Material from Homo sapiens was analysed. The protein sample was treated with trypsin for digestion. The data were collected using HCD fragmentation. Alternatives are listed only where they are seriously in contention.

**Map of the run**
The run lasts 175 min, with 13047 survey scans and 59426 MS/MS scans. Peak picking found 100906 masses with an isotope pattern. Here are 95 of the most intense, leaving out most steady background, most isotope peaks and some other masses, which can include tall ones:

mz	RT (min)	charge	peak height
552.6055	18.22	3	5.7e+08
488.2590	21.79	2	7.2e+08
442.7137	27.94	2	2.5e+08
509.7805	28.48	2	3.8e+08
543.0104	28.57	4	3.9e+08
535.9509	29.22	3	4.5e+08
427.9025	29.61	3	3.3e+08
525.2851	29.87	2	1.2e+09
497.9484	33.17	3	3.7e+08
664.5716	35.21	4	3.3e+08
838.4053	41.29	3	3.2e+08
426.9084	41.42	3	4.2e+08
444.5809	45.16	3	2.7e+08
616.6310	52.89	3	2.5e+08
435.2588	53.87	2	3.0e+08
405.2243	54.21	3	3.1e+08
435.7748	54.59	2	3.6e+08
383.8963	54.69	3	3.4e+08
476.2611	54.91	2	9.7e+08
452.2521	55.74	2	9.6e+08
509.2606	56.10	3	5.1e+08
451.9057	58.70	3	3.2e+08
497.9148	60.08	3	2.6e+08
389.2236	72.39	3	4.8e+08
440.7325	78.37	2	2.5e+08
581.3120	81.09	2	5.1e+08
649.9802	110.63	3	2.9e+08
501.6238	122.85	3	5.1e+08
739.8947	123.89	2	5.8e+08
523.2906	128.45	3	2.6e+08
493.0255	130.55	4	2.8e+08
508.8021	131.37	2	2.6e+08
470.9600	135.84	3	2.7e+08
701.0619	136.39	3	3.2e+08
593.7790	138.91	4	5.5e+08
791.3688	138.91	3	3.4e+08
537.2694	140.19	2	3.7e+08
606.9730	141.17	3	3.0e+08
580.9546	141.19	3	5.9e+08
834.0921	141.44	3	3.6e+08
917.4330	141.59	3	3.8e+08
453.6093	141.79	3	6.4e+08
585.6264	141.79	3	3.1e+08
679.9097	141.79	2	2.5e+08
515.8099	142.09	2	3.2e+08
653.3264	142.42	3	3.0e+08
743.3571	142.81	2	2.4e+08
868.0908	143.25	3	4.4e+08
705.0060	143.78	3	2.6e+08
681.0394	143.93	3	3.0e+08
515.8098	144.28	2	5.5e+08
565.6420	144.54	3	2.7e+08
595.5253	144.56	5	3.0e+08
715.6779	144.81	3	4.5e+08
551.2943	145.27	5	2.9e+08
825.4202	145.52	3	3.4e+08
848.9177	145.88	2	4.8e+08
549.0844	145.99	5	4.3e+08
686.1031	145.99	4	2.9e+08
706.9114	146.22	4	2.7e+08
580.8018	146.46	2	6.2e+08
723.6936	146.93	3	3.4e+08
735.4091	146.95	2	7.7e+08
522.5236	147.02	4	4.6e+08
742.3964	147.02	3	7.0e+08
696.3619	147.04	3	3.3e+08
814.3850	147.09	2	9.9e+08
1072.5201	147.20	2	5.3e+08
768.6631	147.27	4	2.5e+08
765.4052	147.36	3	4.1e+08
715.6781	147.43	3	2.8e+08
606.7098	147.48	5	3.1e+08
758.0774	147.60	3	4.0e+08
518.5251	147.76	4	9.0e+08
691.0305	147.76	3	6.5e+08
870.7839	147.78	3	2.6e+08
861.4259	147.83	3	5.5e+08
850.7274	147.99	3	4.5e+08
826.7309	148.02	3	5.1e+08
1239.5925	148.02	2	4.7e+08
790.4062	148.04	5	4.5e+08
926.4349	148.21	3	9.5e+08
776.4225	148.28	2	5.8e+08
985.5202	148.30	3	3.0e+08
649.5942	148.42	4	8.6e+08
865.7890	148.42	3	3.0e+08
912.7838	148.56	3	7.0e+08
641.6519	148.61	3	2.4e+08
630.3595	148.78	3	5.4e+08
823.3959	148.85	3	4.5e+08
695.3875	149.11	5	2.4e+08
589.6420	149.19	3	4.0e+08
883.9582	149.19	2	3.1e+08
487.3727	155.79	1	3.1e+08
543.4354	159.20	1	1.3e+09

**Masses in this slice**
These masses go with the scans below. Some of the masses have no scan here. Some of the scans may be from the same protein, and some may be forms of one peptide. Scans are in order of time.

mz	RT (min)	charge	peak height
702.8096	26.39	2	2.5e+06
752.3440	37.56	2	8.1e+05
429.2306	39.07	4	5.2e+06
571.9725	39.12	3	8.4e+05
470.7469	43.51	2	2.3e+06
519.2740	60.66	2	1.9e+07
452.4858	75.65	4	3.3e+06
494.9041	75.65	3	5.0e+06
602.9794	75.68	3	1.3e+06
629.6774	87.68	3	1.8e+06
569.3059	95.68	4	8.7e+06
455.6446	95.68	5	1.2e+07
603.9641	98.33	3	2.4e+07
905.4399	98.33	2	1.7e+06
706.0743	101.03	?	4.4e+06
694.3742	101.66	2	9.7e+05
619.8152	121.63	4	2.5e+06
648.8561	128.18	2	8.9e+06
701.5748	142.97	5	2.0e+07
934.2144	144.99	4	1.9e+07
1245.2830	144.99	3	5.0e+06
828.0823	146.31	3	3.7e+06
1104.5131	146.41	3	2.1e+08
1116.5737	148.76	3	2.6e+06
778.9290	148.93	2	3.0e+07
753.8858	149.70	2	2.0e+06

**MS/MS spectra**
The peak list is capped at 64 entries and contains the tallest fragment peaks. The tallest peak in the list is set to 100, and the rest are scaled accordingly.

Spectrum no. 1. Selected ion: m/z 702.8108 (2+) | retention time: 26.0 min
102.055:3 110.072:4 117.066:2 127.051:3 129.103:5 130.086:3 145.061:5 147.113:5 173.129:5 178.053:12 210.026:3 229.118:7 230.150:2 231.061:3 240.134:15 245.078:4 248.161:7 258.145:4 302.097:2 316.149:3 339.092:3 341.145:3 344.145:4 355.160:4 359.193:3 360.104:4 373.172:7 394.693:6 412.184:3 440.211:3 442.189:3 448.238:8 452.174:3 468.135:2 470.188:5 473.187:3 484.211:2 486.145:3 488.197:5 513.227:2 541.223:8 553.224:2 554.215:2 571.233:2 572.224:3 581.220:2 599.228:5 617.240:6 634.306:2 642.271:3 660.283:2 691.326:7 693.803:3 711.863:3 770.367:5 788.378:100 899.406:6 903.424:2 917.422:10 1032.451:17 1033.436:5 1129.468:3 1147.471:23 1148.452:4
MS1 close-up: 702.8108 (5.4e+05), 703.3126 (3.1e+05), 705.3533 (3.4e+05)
Best candidate: GSLDDEPGGEAETK [almost certain]
What each peak is:
y1: 147.113
y2: 248.161
y4: 448.238
y6: 634.306
y7: 691.326
y8: 788.378
y8++: 394.693
y9: 917.422
y10: 1032.451
y11: 1147.471
b2: 145.061
b3: 258.145
b4: 373.172
b5: 488.197
b6: 617.240
y1-H2O: 129.103
y1-NH3: 130.086
y3-H2O: 359.193
y8-H2O: 770.367
y9-H2O: 899.406
y11-H2O: 1129.468
b2-H2O: 127.051
b3-H2O: 240.134
b4-H2O: 355.160
b5-H2O: 470.188
b6-H2O: 599.228
a2: 117.066
a3: 230.150
precursor-H2O++: 693.803
internal LD: 229.118
internal DD: 231.061
internal DE: 245.078
internal SLD: 316.149
internal EPGG: 341.145
internal LDD: 344.145
internal DDE: 360.104
internal PGGEA: 412.184
internal LDDE: 473.187
internal PGGEAE: 541.223
immonium E: 102.055

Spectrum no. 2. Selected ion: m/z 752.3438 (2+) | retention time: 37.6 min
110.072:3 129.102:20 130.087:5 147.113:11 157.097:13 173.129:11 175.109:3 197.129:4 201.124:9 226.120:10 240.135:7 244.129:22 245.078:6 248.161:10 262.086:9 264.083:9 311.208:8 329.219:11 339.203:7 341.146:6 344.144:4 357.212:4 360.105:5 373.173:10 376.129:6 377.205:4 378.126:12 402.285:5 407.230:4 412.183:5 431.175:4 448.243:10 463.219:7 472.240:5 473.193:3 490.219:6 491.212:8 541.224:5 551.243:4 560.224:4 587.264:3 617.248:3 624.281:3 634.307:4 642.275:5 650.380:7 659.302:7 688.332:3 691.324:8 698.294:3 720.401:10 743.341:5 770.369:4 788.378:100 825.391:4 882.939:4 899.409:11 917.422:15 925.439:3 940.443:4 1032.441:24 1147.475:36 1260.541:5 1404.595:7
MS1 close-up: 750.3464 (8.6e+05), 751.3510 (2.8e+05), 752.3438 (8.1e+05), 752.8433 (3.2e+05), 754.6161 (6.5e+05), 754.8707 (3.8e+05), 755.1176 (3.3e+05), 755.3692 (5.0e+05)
Against scan 1, this peptide measures about 99.07 Da heavier. The peaks in common include scan 1's y2, y4, y6, y7, y8, y9, y10 and y11. Shifted by that mass: scan 1's b2 to 244.129 (b3 here), b3 to 357.212 (b4 here), b4 to 472.240 (b5 here), b5 to 587.264 (b6 here).
Best candidate: VGSLDDEPGGEAETK [almost certain]
What each peak is:
y1: 147.113
y2: 248.161
y3: 377.205
y4: 448.243
y6: 634.307
y7: 691.324
y8: 788.378
y9: 917.422
y10: 1032.441
y11: 1147.475
y12: 1260.541
y14: 1404.595
b2: 157.097
b3: 244.129
b4: 357.212
b5: 472.240
b6: 587.264
y1-NH3: 130.087
y8-H2O: 770.369
y9-H2O: 899.409
b3-H2O: 226.120
b4-H2O: 339.203
b7-H2O: 698.294
a2: 129.102
a4: 329.219
precursor-H2O++: 743.341
internal SL-CO: 173.129
internal SL: 201.124
internal DE: 245.078
internal EPGG: 341.146
internal LDD: 344.144
internal DDE: 360.105
internal GSLD: 373.173
internal PGGEA: 412.183
internal SLDD: 431.175
internal PGGEAE: 541.224

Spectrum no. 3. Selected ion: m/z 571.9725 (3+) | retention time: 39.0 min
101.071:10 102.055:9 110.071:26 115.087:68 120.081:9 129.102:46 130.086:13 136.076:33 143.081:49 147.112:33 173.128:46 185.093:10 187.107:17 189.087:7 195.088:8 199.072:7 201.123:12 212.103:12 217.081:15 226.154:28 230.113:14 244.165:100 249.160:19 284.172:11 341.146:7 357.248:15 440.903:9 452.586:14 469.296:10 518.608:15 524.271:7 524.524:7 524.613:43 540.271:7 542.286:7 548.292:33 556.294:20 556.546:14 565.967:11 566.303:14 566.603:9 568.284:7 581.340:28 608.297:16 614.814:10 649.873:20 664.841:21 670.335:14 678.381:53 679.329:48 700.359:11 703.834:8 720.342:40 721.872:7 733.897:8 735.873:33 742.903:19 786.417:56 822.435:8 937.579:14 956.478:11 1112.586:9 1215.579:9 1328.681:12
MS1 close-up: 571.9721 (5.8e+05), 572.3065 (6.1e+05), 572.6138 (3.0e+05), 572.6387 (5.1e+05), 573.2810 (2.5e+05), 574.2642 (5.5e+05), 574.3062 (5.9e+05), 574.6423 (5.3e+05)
Best candidate: AASEGHSHPRVVELPK [almost certain]
What each peak is:
y1: 147.112
y2: 244.165
y3: 357.248
y8: 937.579
y8++: 469.296
y10++: 581.340
y11++: 649.873
y12++: 678.381
y13++: 742.903
y14++: 786.417
y14+++: 524.613
y15+++: 548.292
b2: 143.081
b3: 230.113
b12++: 614.814
b13++: 679.329
b14++: 735.873
y1-H2O: 129.102
y1-NH3: 130.086
y2-H2O: 226.154
y13-H2O++: 733.897
b3-H2O: 212.103
b4-H2O: 341.146
b13-H2O++: 670.335
a2: 115.087
precursor-H2O+++: 565.967
precursor-NH3+++: 566.303
internal SE-CO: 189.087
internal GH: 195.088
internal SE-H2O: 199.072
internal SE: 217.081
immonium E: 102.055
immonium H: 110.071

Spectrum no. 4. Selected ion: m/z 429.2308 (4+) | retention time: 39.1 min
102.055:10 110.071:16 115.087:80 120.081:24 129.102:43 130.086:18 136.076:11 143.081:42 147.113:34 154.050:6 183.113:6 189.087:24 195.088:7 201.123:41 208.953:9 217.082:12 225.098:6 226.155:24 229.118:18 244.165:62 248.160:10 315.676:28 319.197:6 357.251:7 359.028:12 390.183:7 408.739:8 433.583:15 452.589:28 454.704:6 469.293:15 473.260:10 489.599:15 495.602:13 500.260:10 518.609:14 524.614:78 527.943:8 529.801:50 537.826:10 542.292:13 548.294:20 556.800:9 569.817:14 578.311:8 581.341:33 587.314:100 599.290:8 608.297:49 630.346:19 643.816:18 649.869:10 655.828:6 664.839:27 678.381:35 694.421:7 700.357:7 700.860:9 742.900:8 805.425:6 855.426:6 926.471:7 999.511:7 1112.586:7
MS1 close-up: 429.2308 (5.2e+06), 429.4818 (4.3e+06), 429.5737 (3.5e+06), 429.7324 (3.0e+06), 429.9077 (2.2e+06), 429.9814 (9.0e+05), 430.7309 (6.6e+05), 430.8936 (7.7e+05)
Same neutral mass as scan 3, at another charge and at about the same time. Recurring here: that scan's y3, y8++, y10++, y11++, y12++, y13++, y14+++ and y15+++.
Best candidate: AASEGHSHPRVVELPK [almost certain]
What each peak is:
y1: 147.113
y2: 244.165
y3: 357.251
y8++: 469.293
y9++: 537.826
y10++: 581.341
y11++: 649.869
y11+++: 433.583
y12++: 678.381
y12+++: 452.589
y13++: 742.900
y13+++: 495.602
y14+++: 524.614
y15+++: 548.294
b2: 143.081
y1-H2O: 129.102
y1-NH3: 130.086
y2-H2O: 226.155
a2: 115.087
internal SE-CO: 189.087
internal GH: 195.088
internal VE-CO: 201.123
internal SE: 217.082
internal HS: 225.098
internal VE: 229.118
internal PRVVEL: 694.421
immonium E: 102.055
immonium H: 110.071

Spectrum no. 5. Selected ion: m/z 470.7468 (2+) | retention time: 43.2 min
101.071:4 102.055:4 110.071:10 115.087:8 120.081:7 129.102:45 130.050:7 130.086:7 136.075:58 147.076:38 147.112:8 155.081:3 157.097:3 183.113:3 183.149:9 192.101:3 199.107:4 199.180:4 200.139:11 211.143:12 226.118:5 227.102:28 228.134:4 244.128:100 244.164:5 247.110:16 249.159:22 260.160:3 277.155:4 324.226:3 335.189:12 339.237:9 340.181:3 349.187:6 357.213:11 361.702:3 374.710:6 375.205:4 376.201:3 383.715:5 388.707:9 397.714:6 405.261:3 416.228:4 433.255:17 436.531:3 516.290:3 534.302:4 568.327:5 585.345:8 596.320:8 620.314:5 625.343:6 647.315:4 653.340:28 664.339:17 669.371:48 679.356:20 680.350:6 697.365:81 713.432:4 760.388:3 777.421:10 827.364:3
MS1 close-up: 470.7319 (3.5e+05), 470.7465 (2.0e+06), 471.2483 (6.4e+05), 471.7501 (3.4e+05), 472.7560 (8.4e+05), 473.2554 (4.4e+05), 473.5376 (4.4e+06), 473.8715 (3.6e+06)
Best candidate: YLRYTPQ [almost certain]
What each peak is:
y1: 147.076
y2: 244.128
y5: 664.339
y6: 777.421
b2: 277.155
b3: 433.255
b4: 596.320
b5: 697.365
b5++: 349.187
b6++: 397.714
y1-NH3: 130.050
y2-H2O: 226.118
y2-NH3: 227.102
y5-NH3: 647.315
b3-NH3: 416.228
b5-H2O: 679.356
b5-H2O++: 340.181
b6-H2O++: 388.707
a2: 249.159
a3: 405.261
a4: 568.327
a5: 669.371
internal TP: 199.107
internal LRYT: 534.302
immonium Q: 101.071
immonium Y: 136.075

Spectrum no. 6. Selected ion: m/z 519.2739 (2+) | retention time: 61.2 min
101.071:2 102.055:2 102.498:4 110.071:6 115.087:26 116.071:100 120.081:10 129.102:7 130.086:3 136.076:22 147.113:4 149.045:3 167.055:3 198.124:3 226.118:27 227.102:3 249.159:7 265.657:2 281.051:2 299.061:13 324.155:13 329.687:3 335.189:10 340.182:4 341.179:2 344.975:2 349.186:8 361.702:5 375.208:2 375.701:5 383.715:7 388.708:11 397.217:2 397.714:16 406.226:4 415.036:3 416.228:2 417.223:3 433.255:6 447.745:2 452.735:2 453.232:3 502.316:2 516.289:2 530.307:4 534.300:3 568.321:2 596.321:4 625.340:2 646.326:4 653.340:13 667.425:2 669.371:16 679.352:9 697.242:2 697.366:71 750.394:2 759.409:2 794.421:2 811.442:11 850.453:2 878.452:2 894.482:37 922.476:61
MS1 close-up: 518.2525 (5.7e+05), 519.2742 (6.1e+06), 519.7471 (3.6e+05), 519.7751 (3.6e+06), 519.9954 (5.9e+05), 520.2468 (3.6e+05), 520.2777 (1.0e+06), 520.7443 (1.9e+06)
Relative to scan 5, the neutral mass is about 97.05 Da heavier. Recurring here: that scan's b3, b4, b5, b5++ and b6++. Moved by the same mass: scan 5's y2 to 341.179 (y3 here).
Best candidate: YLRYTPQP [almost certain]
What each peak is:
y1: 116.071
y3: 341.179
b3: 433.255
b4: 596.321
b5: 697.366
b5++: 349.186
b6: 794.421
b6++: 397.714
b7: 922.476
y2-H2O: 226.118
y2-NH3: 227.102
y3-NH3: 324.155
b3-NH3: 416.228
b5-H2O: 679.352
b5-H2O++: 340.182
b6-H2O++: 388.708
b7-H2O++: 452.735
b7-NH3++: 453.232
a2: 249.159
a4: 568.321
a5: 669.371
a7: 894.482
internal LRYT: 534.300
immonium Q: 101.071
immonium Y: 136.076

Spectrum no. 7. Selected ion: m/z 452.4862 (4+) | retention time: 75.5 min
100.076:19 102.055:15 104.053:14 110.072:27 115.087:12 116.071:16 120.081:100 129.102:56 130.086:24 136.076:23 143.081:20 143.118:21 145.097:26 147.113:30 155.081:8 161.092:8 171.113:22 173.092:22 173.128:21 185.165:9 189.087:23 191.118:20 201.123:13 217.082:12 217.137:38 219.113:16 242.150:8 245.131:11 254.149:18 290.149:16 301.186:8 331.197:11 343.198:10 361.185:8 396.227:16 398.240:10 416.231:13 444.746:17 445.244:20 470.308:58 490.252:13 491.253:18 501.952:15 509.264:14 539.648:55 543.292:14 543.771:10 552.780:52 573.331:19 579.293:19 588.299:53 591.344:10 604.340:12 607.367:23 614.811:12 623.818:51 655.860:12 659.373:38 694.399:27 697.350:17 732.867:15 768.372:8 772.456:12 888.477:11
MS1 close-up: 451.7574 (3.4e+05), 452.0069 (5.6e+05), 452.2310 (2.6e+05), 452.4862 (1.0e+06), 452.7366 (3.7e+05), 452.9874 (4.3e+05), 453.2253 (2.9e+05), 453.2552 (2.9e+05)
Best candidate: ATVAAFAASEGHSHPRVV [almost certain]
What each peak is:
y4: 470.308
y5: 607.367
y6: 694.399
y7++: 416.231
y8: 888.477
y8++: 444.746
y9++: 509.264
y10++: 552.780
y11++: 588.299
y12++: 623.818
y13++: 697.350
y14++: 732.867
b2: 173.092
b4: 343.198
y1-H2O: 100.076
y10-H2O++: 543.771
y12-H2O++: 614.811
b2-H2O: 155.081
b3-H2O: 254.149
b5-H2O: 396.227
b6-H2O: 543.292
a2: 145.097
internal AA-CO: 115.087
internal AA: 143.081
internal VA-CO: 143.118
internal VA: 171.113
internal TV-CO: 173.128
internal SE-CO: 189.087
internal AF-CO: 191.118
internal TV: 201.123
internal SE: 217.082
internal AF: 219.113
internal VAA: 242.150
internal AAF: 290.149
internal AAFA: 361.185
immonium E: 102.055
immonium H: 110.072
immonium F: 120.081

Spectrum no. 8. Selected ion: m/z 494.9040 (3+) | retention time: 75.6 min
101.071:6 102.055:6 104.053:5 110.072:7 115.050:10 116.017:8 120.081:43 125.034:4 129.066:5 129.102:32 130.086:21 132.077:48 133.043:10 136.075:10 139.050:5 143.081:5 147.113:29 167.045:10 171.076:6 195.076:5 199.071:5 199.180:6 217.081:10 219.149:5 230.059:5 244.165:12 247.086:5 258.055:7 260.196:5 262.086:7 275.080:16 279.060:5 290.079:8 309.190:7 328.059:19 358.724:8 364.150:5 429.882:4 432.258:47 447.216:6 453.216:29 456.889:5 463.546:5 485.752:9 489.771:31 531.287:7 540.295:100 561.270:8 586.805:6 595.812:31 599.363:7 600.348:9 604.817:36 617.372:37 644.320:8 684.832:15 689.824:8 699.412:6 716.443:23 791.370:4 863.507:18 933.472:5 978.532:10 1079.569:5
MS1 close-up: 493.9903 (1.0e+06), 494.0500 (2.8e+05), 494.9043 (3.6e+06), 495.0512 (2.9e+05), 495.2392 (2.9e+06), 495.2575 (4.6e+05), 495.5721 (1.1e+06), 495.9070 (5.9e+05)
Best candidate: NC[Carbamidomethyl]ETDFVSRNLK [almost certain]
What each peak is:
y1: 147.113
y2: 260.196
y5: 617.372
y5++: 309.190
y6: 716.443
y6++: 358.724
y7: 863.507
y7++: 432.258
y8: 978.532
y8++: 489.771
y9++: 540.295
y10++: 604.817
y11++: 684.832
y11+++: 456.889
b2: 275.080
y1-H2O: 129.102
y1-NH3: 130.086
y5-H2O: 599.363
y5-NH3: 600.348
y6-NH3: 699.412
y9-H2O++: 531.287
y10-H2O++: 595.812
b2-NH3: 258.055
a2: 247.086
internal TD-H2O: 199.071
internal TD: 217.081
internal C[Carbamidomethyl]E-CO: 262.086
internal C[Carbamidomethyl]E: 290.079
internal TDF: 364.150
immonium E: 102.055
immonium F: 120.081
immonium C(cam): 133.043

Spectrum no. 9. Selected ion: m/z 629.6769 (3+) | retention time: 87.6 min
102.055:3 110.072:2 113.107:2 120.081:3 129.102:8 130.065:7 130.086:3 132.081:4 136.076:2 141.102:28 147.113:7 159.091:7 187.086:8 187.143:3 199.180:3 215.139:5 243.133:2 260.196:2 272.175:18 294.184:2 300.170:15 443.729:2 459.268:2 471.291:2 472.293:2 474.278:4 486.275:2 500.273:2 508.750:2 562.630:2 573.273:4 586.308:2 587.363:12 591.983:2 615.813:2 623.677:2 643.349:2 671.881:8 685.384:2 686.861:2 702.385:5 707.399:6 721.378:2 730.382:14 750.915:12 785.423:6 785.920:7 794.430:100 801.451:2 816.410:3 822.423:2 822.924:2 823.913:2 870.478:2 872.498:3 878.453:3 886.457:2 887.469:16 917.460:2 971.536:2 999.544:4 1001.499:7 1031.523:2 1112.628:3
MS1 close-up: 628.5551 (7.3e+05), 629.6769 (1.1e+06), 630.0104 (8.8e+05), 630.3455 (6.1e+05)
Best candidate: not identified

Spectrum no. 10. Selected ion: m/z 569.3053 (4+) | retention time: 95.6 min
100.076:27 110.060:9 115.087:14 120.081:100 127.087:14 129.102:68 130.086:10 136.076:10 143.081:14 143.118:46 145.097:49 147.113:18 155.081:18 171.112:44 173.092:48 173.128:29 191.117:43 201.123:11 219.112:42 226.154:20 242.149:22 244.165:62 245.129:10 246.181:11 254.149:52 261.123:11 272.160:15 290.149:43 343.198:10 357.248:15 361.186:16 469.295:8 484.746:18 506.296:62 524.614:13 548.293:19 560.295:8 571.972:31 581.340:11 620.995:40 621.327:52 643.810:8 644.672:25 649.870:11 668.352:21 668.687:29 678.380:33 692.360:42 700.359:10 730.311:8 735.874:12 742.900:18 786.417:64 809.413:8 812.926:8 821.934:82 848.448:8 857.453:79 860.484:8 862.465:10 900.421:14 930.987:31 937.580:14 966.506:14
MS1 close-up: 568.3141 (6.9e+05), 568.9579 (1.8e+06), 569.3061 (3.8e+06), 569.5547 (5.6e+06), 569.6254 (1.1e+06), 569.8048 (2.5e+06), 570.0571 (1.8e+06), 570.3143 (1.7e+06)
Compared with scan 7, this peptide measures about 467.28 Da heavier. The peaks in common include that scan's b2 and b4. Moved by the same mass, divided by the ion's charge: that scan's y4 to 937.580 (y8 here), y7++ to 649.870 (y11++ here), y8++ to 678.380 (y12++ here), y9++ to 742.900 (y13++ here), y10++ to 786.417 (y14++ here).
Best candidate: ATVAAFAASEGHSHPRVVELPK [almost certain]
What each peak is:
y1: 147.113
y2: 244.165
y3: 357.248
y8: 937.580
y8++: 469.295
y10++: 581.340
y11++: 649.870
y12++: 678.380
y13++: 742.900
y14++: 786.417
y14+++: 524.614
y15++: 821.934
y15+++: 548.293
y16++: 857.453
y16+++: 571.972
y17++: 930.987
y17+++: 620.995
y18++: 966.506
y18+++: 644.672
y19+++: 668.352
b2: 173.092
b3: 272.160
b4: 343.198
y1-H2O: 129.102
y1-NH3: 130.086
y2-H2O: 226.154
y15-H2O++: 812.926
y16-H2O++: 848.448
b2-H2O: 155.081
b3-H2O: 254.149
a2: 145.097
internal AA-CO: 115.087
internal AA: 143.081
internal TV-CO: 173.128
internal AF-CO: 191.117
internal TV: 201.123
internal AF: 219.112
internal VAA: 242.149
internal AAF: 290.149
internal AAFA: 361.186
immonium F: 120.081
y19+++ isotope: 668.687
Likely also present: GLKPMDSNGLADPYVK, charge 3, m/z 568.96; its peaks: b2 171.112, y2 246.181, y4 506.296, y5 621.327, y6 692.360, y8 862.465, b9 900.421

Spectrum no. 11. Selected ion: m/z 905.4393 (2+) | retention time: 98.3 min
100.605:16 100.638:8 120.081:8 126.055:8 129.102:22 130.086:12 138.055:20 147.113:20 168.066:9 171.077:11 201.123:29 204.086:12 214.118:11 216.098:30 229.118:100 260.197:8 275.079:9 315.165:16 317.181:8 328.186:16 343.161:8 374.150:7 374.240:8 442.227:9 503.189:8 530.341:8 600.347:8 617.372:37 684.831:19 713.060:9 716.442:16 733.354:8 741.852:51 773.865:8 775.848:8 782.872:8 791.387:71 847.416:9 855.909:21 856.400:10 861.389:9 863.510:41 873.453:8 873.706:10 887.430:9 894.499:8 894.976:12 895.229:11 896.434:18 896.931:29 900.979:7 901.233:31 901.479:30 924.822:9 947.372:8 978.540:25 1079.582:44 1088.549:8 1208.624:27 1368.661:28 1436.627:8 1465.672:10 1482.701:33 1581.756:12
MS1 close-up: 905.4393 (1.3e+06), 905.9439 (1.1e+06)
Compared with scan 8, the neutral mass is about 327.17 Da heavier. Shared peaks include that scan's y1, y2, y5, y6, y7, y8 and y11++.
Best candidate: VEVNC[Carbamidomethyl]ETDFVSRNLK [almost certain]
What each peak is:
y1: 147.113
y2: 260.197
y3: 374.240
y4: 530.341
y5: 617.372
y6: 716.442
y7: 863.510
y8: 978.540
y9: 1079.582
y10: 1208.624
y11: 1368.661
y11++: 684.831
y12: 1482.701
y12++: 741.852
y13: 1581.756
y13++: 791.387
y14++: 855.909
b2: 229.118
b3: 328.186
b4: 442.227
b8: 947.372
b13++: 775.848
y1-H2O: 129.102
y1-NH3: 130.086
y5-NH3: 600.347
y12-NH3: 1465.672
y13-NH3++: 782.872
a2: 201.123
precursor-H2O++: 896.434
precursor-NH3++: 896.931
internal VN: 214.118
internal NC[Carbamidomethyl]: 275.079
internal EVN: 343.161
internal VNC[Carbamidomethyl]: 374.150
internal EVNC[Carbamidomethyl]: 503.189
immonium F: 120.081

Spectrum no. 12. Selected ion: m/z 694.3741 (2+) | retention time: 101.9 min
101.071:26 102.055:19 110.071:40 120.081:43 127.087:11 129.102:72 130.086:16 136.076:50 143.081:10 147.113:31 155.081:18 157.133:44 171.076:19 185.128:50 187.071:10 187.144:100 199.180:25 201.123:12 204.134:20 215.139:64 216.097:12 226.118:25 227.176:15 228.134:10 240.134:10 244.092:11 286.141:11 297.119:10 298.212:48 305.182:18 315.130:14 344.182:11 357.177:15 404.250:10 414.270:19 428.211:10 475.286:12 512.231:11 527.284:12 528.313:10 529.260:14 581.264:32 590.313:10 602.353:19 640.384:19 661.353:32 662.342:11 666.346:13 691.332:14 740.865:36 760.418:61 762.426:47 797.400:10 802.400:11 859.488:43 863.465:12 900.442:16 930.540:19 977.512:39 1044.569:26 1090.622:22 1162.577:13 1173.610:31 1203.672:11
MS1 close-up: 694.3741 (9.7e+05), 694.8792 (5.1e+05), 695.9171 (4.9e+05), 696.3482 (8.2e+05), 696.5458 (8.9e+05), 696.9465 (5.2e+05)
Best candidate: TLENAVVADAVASK [almost certain]
What each peak is:
y1: 147.113
y3: 305.182
y4: 404.250
y5: 475.286
y6: 590.313
y7: 661.353
y8: 760.418
y9: 859.488
y11: 1044.569
y12: 1173.610
b2: 215.139
b3: 344.182
b5: 529.260
y1-H2O: 129.102
y1-NH3: 130.086
b5-NH3: 512.231
a2: 187.144
internal VAD: 286.141
internal ENA-H2O: 297.119
internal ENA: 315.130
internal LEN: 357.177
internal LENA: 428.211
immonium E: 102.055

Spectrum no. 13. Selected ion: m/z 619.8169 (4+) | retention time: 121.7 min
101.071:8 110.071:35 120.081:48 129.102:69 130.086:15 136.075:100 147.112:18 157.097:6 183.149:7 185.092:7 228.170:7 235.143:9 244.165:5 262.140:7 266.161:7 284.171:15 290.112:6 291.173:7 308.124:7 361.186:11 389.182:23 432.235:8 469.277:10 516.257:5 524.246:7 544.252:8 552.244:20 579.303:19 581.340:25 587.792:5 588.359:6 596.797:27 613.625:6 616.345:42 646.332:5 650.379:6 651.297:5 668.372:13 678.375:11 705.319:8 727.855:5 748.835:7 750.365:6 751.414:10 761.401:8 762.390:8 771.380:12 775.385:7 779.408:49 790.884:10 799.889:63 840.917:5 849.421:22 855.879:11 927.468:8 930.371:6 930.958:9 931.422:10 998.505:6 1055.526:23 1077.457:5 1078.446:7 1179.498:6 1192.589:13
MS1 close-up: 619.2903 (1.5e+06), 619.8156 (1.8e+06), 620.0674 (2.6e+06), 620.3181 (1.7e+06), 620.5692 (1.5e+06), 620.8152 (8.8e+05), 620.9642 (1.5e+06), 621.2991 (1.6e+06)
Best candidate: KVPSGFYVGSYVHGAMQSPSLHK [almost certain]
What each peak is:
y1: 147.112
y2: 284.171
y5: 581.340
y5++: 291.173
y6: 668.372
y8: 927.468
y9: 998.505
y10: 1055.526
y11: 1192.589
y11++: 596.797
y12++: 646.332
y14++: 771.380
y15++: 799.889
y16++: 849.421
y17++: 930.958
y21+++: 750.365
b2: 228.170
b5: 469.277
b5++: 235.143
b6: 616.345
b7: 779.408
b15++: 775.385
b16++: 840.917
y1-H2O: 129.102
y1-NH3: 130.086
y2-H2O: 266.161
y11-H2O++: 587.792
y15-H2O++: 790.884
b7-H2O: 761.401
a7: 751.414
internal VG: 157.097
internal PS: 185.092
internal GSY-H2O: 290.112
internal GSY: 308.124
internal PSGF: 389.182
internal PSGFY: 552.244
immonium Q: 101.071
immonium H: 110.071
immonium F: 120.081
immonium Y: 136.075

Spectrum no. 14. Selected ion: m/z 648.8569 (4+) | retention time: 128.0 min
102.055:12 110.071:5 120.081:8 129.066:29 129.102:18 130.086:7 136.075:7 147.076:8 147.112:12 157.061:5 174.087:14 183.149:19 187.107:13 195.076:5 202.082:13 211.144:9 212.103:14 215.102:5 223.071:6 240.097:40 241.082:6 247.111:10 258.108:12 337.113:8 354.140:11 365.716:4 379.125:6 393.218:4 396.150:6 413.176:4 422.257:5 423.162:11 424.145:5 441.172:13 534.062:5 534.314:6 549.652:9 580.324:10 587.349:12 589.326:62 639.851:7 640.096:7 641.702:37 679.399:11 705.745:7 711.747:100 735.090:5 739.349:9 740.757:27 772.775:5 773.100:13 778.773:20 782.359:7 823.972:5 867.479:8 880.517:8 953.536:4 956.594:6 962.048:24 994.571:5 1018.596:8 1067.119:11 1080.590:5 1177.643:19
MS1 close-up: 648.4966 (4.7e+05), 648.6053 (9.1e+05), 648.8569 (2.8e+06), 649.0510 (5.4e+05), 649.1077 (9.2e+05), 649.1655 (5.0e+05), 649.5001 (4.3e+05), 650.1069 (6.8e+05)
Best candidate: EQNSPIYISRIIPGGVAERHGGLK selected as M+1 [highly likely]; else EQNSPIYISRIIPGGIADRHGGLK selected as M+1 [less likely]
What each peak is, taking the likeliest candidate:
y1: 147.112
y8: 867.479
y11: 1080.590
y12: 1177.643
y12++: 589.326
y12+++: 393.218
y16++: 823.972
y16+++: 549.652
y17++: 880.517
y17+++: 587.349
y18++: 962.048
y18+++: 641.702
y19++: 1018.596
y19+++: 679.399
y20++: 1067.119
y20+++: 711.747
y21+++: 740.757
y22+++: 778.773
b2: 258.108
y1-H2O: 129.102
y1-NH3: 130.086
y12-H2O++: 580.324
y18-NH3++: 953.536
b2-H2O: 240.097
b2-NH3: 241.082
b3-H2O: 354.140
b4-H2O: 441.172
a1: 102.055
internal NS-CO: 174.087
internal PI-CO: 183.149
internal NS: 202.082
internal PI: 211.144
internal PGG: 212.103
immonium H: 110.071
immonium Y: 136.075

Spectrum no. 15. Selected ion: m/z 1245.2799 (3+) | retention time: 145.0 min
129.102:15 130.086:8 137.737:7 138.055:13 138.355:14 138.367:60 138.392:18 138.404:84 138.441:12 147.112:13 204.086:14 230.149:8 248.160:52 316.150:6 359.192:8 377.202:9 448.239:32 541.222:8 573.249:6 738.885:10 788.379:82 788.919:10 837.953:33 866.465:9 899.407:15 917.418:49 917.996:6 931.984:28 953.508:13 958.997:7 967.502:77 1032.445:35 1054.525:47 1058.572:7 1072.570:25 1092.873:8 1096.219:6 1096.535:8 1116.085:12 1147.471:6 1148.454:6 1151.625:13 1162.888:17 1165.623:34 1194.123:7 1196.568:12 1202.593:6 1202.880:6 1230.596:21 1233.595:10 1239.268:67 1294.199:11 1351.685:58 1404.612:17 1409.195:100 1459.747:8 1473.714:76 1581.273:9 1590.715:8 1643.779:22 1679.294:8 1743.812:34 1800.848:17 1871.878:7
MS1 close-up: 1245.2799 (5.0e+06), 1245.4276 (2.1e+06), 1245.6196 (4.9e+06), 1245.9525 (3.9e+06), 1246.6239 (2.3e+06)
Compared with scan 2, this peptide measures about 2230.14 Da heavier. Shared peaks include that scan's y2, y3, y4, y8, y9, y10, y11 and y14.
Best candidate: TNLEDVGRRLGQHVVGMAPLSVGSLDDEPGGEAETK [almost certain]
What each peak is:
y1: 147.112
y2: 248.160
y3: 377.202
y4: 448.239
y8: 788.379
y9: 917.418
y10: 1032.445
y11: 1147.471
y14: 1404.612
y16: 1590.715
y18: 1800.848
y19: 1871.878
b5: 573.249
b13++: 738.885
b15++: 837.953
b16++: 866.465
b17++: 931.984
b18++: 967.502
b20++: 1072.570
b21++: 1116.085
b22++: 1165.623
b23++: 1194.123
b25++: 1294.199
y1-H2O: 129.102
y1-NH3: 130.086
y2-H2O: 230.149
y3-H2O: 359.192
y9-H2O: 899.407
b13-NH3: 1459.747
b18-NH3++: 958.997
internal SLD: 316.150
internal PGGEAE: 541.222

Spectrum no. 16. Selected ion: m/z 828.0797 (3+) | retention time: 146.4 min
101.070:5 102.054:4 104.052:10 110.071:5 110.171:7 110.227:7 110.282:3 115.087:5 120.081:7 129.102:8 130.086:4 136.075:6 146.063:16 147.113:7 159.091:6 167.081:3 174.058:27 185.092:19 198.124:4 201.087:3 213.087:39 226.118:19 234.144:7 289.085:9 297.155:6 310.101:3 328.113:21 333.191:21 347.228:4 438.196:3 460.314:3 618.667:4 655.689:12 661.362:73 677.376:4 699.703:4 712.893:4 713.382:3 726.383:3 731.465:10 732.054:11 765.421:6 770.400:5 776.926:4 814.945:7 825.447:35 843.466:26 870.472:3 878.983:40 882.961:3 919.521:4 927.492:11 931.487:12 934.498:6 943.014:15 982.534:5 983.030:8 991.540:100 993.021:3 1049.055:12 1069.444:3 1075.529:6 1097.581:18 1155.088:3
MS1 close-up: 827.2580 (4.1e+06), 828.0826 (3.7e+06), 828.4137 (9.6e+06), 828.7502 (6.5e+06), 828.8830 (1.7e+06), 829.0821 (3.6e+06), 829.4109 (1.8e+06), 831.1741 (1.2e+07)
Best candidate: [Acetyl]-MDPDPQAGVQVGMRVVRGVDWK [almost certain]
What each peak is:
y1: 147.113
y2: 333.191
y13++: 765.421
y15++: 843.466
y16++: 878.983
y17++: 943.014
y18++: 991.540
y19++: 1049.055
y19+++: 699.703
y20++: 1097.581
y20+++: 732.054
y21++: 1155.088
y21+++: 770.400
b1: 174.058
b2: 289.085
b20++: 1075.529
y1-H2O: 129.102
y1-NH3: 130.086
y16-NH3++: 870.472
y17-NH3++: 934.498
y18-H2O++: 982.534
y18-NH3++: 983.030
a1: 146.063
internal DP-CO: 185.092
internal PQ-CO: 198.124
internal DP: 213.087
internal PQ: 226.118
internal PQA: 297.155
internal DPD: 328.113
internal PDPQ: 438.196
immonium Q: 101.070
immonium M: 104.052
immonium W: 159.091
Likely also present: EAESC[Carbamidomethyl]DC[Carbamidomethyl]LQGFQLTHSLGGGTGSGMGTLLISK, charge 4, m/z 828.63; its peaks: b2 201.087, y2 234.144, y3 347.228, y4 460.314, y7 731.465, y9 919.521

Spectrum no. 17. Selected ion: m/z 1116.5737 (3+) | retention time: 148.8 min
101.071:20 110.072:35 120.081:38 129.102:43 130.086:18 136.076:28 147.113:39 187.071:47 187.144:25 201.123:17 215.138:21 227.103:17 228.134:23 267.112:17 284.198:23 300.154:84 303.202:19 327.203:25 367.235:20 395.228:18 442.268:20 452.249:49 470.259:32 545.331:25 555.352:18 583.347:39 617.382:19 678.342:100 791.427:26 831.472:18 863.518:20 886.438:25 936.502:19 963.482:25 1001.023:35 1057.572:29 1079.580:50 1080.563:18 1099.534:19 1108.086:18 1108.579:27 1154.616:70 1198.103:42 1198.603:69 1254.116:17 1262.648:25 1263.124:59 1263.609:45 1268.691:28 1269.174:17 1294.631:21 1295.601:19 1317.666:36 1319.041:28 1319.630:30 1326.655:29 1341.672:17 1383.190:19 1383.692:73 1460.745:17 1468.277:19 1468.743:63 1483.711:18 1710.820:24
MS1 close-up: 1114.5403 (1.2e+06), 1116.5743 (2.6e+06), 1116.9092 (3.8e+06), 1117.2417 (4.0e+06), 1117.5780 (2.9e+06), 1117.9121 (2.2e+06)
Against scan 11, the neutral mass is about 1537.84 Da heavier. Shared peaks include scan 11's y1, y5, y7 and y9.
Best candidate: EGLIGLLQEGNTTVLVEVNC[Carbamidomethyl]ETDFVSRNLK [highly likely]
What each peak is:
y1: 147.113
y5: 617.382
y7: 863.518
y9: 1079.580
y14: 1710.820
y21++: 1198.103
y23++: 1326.655
y24++: 1383.190
b2: 187.071
b3: 300.154
b5: 470.259
b6: 583.347
y1-H2O: 129.102
y1-NH3: 130.086
y22-NH3++: 1254.116
y23-H2O++: 1317.666
b4-H2O: 395.228
b5-H2O: 452.249
b9-NH3: 936.502
a5: 442.268
a6: 555.352
internal GLI: 284.198
immonium Q: 101.071
immonium F: 120.081
y21++ isotope: 1198.603

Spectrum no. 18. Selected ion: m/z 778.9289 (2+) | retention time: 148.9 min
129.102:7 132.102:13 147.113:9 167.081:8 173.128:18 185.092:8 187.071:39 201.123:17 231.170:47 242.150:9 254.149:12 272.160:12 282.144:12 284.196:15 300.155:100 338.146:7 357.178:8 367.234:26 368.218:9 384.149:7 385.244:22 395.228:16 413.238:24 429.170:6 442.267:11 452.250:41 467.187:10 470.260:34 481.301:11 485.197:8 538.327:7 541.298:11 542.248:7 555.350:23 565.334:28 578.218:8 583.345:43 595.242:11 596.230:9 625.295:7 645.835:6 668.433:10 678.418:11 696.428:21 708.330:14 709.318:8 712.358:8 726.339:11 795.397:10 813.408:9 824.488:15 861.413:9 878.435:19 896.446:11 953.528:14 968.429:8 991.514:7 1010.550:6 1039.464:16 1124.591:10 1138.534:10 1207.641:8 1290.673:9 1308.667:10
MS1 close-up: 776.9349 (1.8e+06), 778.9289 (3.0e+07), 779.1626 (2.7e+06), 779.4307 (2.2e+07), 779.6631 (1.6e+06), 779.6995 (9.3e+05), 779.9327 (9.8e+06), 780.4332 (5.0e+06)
Compared with scan 17, the neutral mass is about 1790.86 Da lighter. Shared peaks include scan 17's b2, b3, b5 and b6.
Best candidate: EGLIGLLQEGNTTVL [almost certain]
What each peak is:
y1: 132.102
y2: 231.170
b2: 187.071
b3: 300.155
b4: 413.238
b5: 470.260
b6: 583.345
b7: 696.428
b8: 824.488
b9: 953.528
b10: 1010.550
b11: 1124.591
b3-H2O: 282.144
b4-H2O: 395.228
b5-H2O: 452.250
b6-H2O: 565.334
b7-H2O: 678.418
b13-H2O: 1308.667
a3: 272.160
a4: 385.244
a5: 442.267
a6: 555.350
a7: 668.433
internal TV-CO: 173.128
internal TV: 201.123
internal LQ: 242.150
internal GLI: 284.196
internal QEGN: 429.170

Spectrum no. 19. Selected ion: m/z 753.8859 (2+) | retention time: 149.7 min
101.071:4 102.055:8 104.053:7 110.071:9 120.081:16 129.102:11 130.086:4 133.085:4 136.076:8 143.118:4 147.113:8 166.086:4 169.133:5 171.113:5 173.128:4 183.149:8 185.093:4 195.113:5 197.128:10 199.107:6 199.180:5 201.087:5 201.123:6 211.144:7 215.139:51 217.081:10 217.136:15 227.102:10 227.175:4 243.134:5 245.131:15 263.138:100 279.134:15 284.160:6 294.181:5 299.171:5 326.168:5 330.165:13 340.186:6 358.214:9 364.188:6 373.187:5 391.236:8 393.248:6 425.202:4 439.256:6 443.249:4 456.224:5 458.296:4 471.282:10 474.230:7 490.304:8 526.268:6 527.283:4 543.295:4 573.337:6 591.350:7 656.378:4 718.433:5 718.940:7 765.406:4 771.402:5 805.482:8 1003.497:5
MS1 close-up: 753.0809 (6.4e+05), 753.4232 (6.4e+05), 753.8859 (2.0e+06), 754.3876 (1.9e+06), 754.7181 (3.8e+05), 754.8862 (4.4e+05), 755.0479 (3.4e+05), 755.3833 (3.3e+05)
Best candidate: MLLANIDPFGATPF [almost certain]
What each peak is:
y1: 166.086
y2: 263.138
y3: 364.188
b2: 245.131
b3: 358.214
b5: 543.295
b6: 656.378
b7: 771.402
y5-H2O: 474.230
b5-NH3: 526.268
a2: 217.136
internal LAN: 299.171
internal IDP: 326.168
internal PFGA: 373.187
immonium M: 104.053
immonium F: 120.081

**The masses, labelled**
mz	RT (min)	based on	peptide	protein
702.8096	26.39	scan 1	GSLDDEPGGEAETK	TSFM
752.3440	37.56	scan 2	VGSLDDEPGGEAETK	TSFM
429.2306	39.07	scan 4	AASEGHSHPRVVELPK	LIN7A (or a close relative)
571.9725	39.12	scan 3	AASEGHSHPRVVELPK	LIN7A (or a close relative)
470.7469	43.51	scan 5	YLRYTPQ	PRDX6
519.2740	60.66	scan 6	YLRYTPQP	PRDX6
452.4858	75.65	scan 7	ATVAAFAASEGHSHPRVV	LIN7A (or a close relative)
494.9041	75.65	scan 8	NC[Carbamidomethyl]ETDFVSRNLK	TSFM
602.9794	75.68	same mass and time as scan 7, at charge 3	ATVAAFAASEGHSHPRVV	LIN7A (or a close relative)
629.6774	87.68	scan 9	unknown	-
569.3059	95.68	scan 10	ATVAAFAASEGHSHPRVVELPK	LIN7A (or a close relative)
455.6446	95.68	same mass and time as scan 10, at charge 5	ATVAAFAASEGHSHPRVVELPK	LIN7A (or a close relative)
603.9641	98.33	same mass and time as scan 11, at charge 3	VEVNC[Carbamidomethyl]ETDFVSRNLK	TSFM
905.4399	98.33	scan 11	VEVNC[Carbamidomethyl]ETDFVSRNLK	TSFM
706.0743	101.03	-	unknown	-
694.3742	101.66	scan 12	TLENAVVADAVASK	DGKH
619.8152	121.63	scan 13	KVPSGFYVGSYVHGAMQSPSLHK	TSFM
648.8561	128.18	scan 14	EQNSPIYISRIIPGGVAERHGGLK selected as M+1	LIN7A
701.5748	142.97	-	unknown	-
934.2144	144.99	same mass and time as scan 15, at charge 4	TNLEDVGRRLGQHVVGMAPLSVGSLDDEPGGEAETK	TSFM
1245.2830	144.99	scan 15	TNLEDVGRRLGQHVVGMAPLSVGSLDDEPGGEAETK	TSFM
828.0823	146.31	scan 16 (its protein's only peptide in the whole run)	[Acetyl]-MDPDPQAGVQVGMRVVRGVDWK	MIB2 (rests on one peptide)
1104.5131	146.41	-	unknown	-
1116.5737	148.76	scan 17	EGLIGLLQEGNTTVLVEVNC[Carbamidomethyl]ETDFVSRNLK	TSFM
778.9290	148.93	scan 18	EGLIGLLQEGNTTVL	TSFM
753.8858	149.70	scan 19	MLLANIDPFGATPF	DGKH

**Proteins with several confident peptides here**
- Scans 1, 2, 8, 11, 13, 15, 17 and 18: 8 peptides of Elongation factor Ts, mitochondrial (TSFM, P43897). These scans cover residues 104-133, 206-228 and 247-282 of its 325 residues.
- Scans 3, 4, 7, 10 and 14: 4 peptides of Protein lin-7 homolog A (LIN7A, O14910). These scans cover residues 92-113 and 127-150 of its 233 residues. 3 of the peptides could also come from a close relative.
- Scans 5 and 6: 2 peptides of Peroxiredoxin-6 (PRDX6, P30041). These scans cover residues 217-224 of its 224 residues.
- Scans 12 and 19: 2 peptides of Diacylglycerol kinase eta (DGKH, Q86XP1). These scans cover residues 533-546 and 741-754 of its 1220 residues.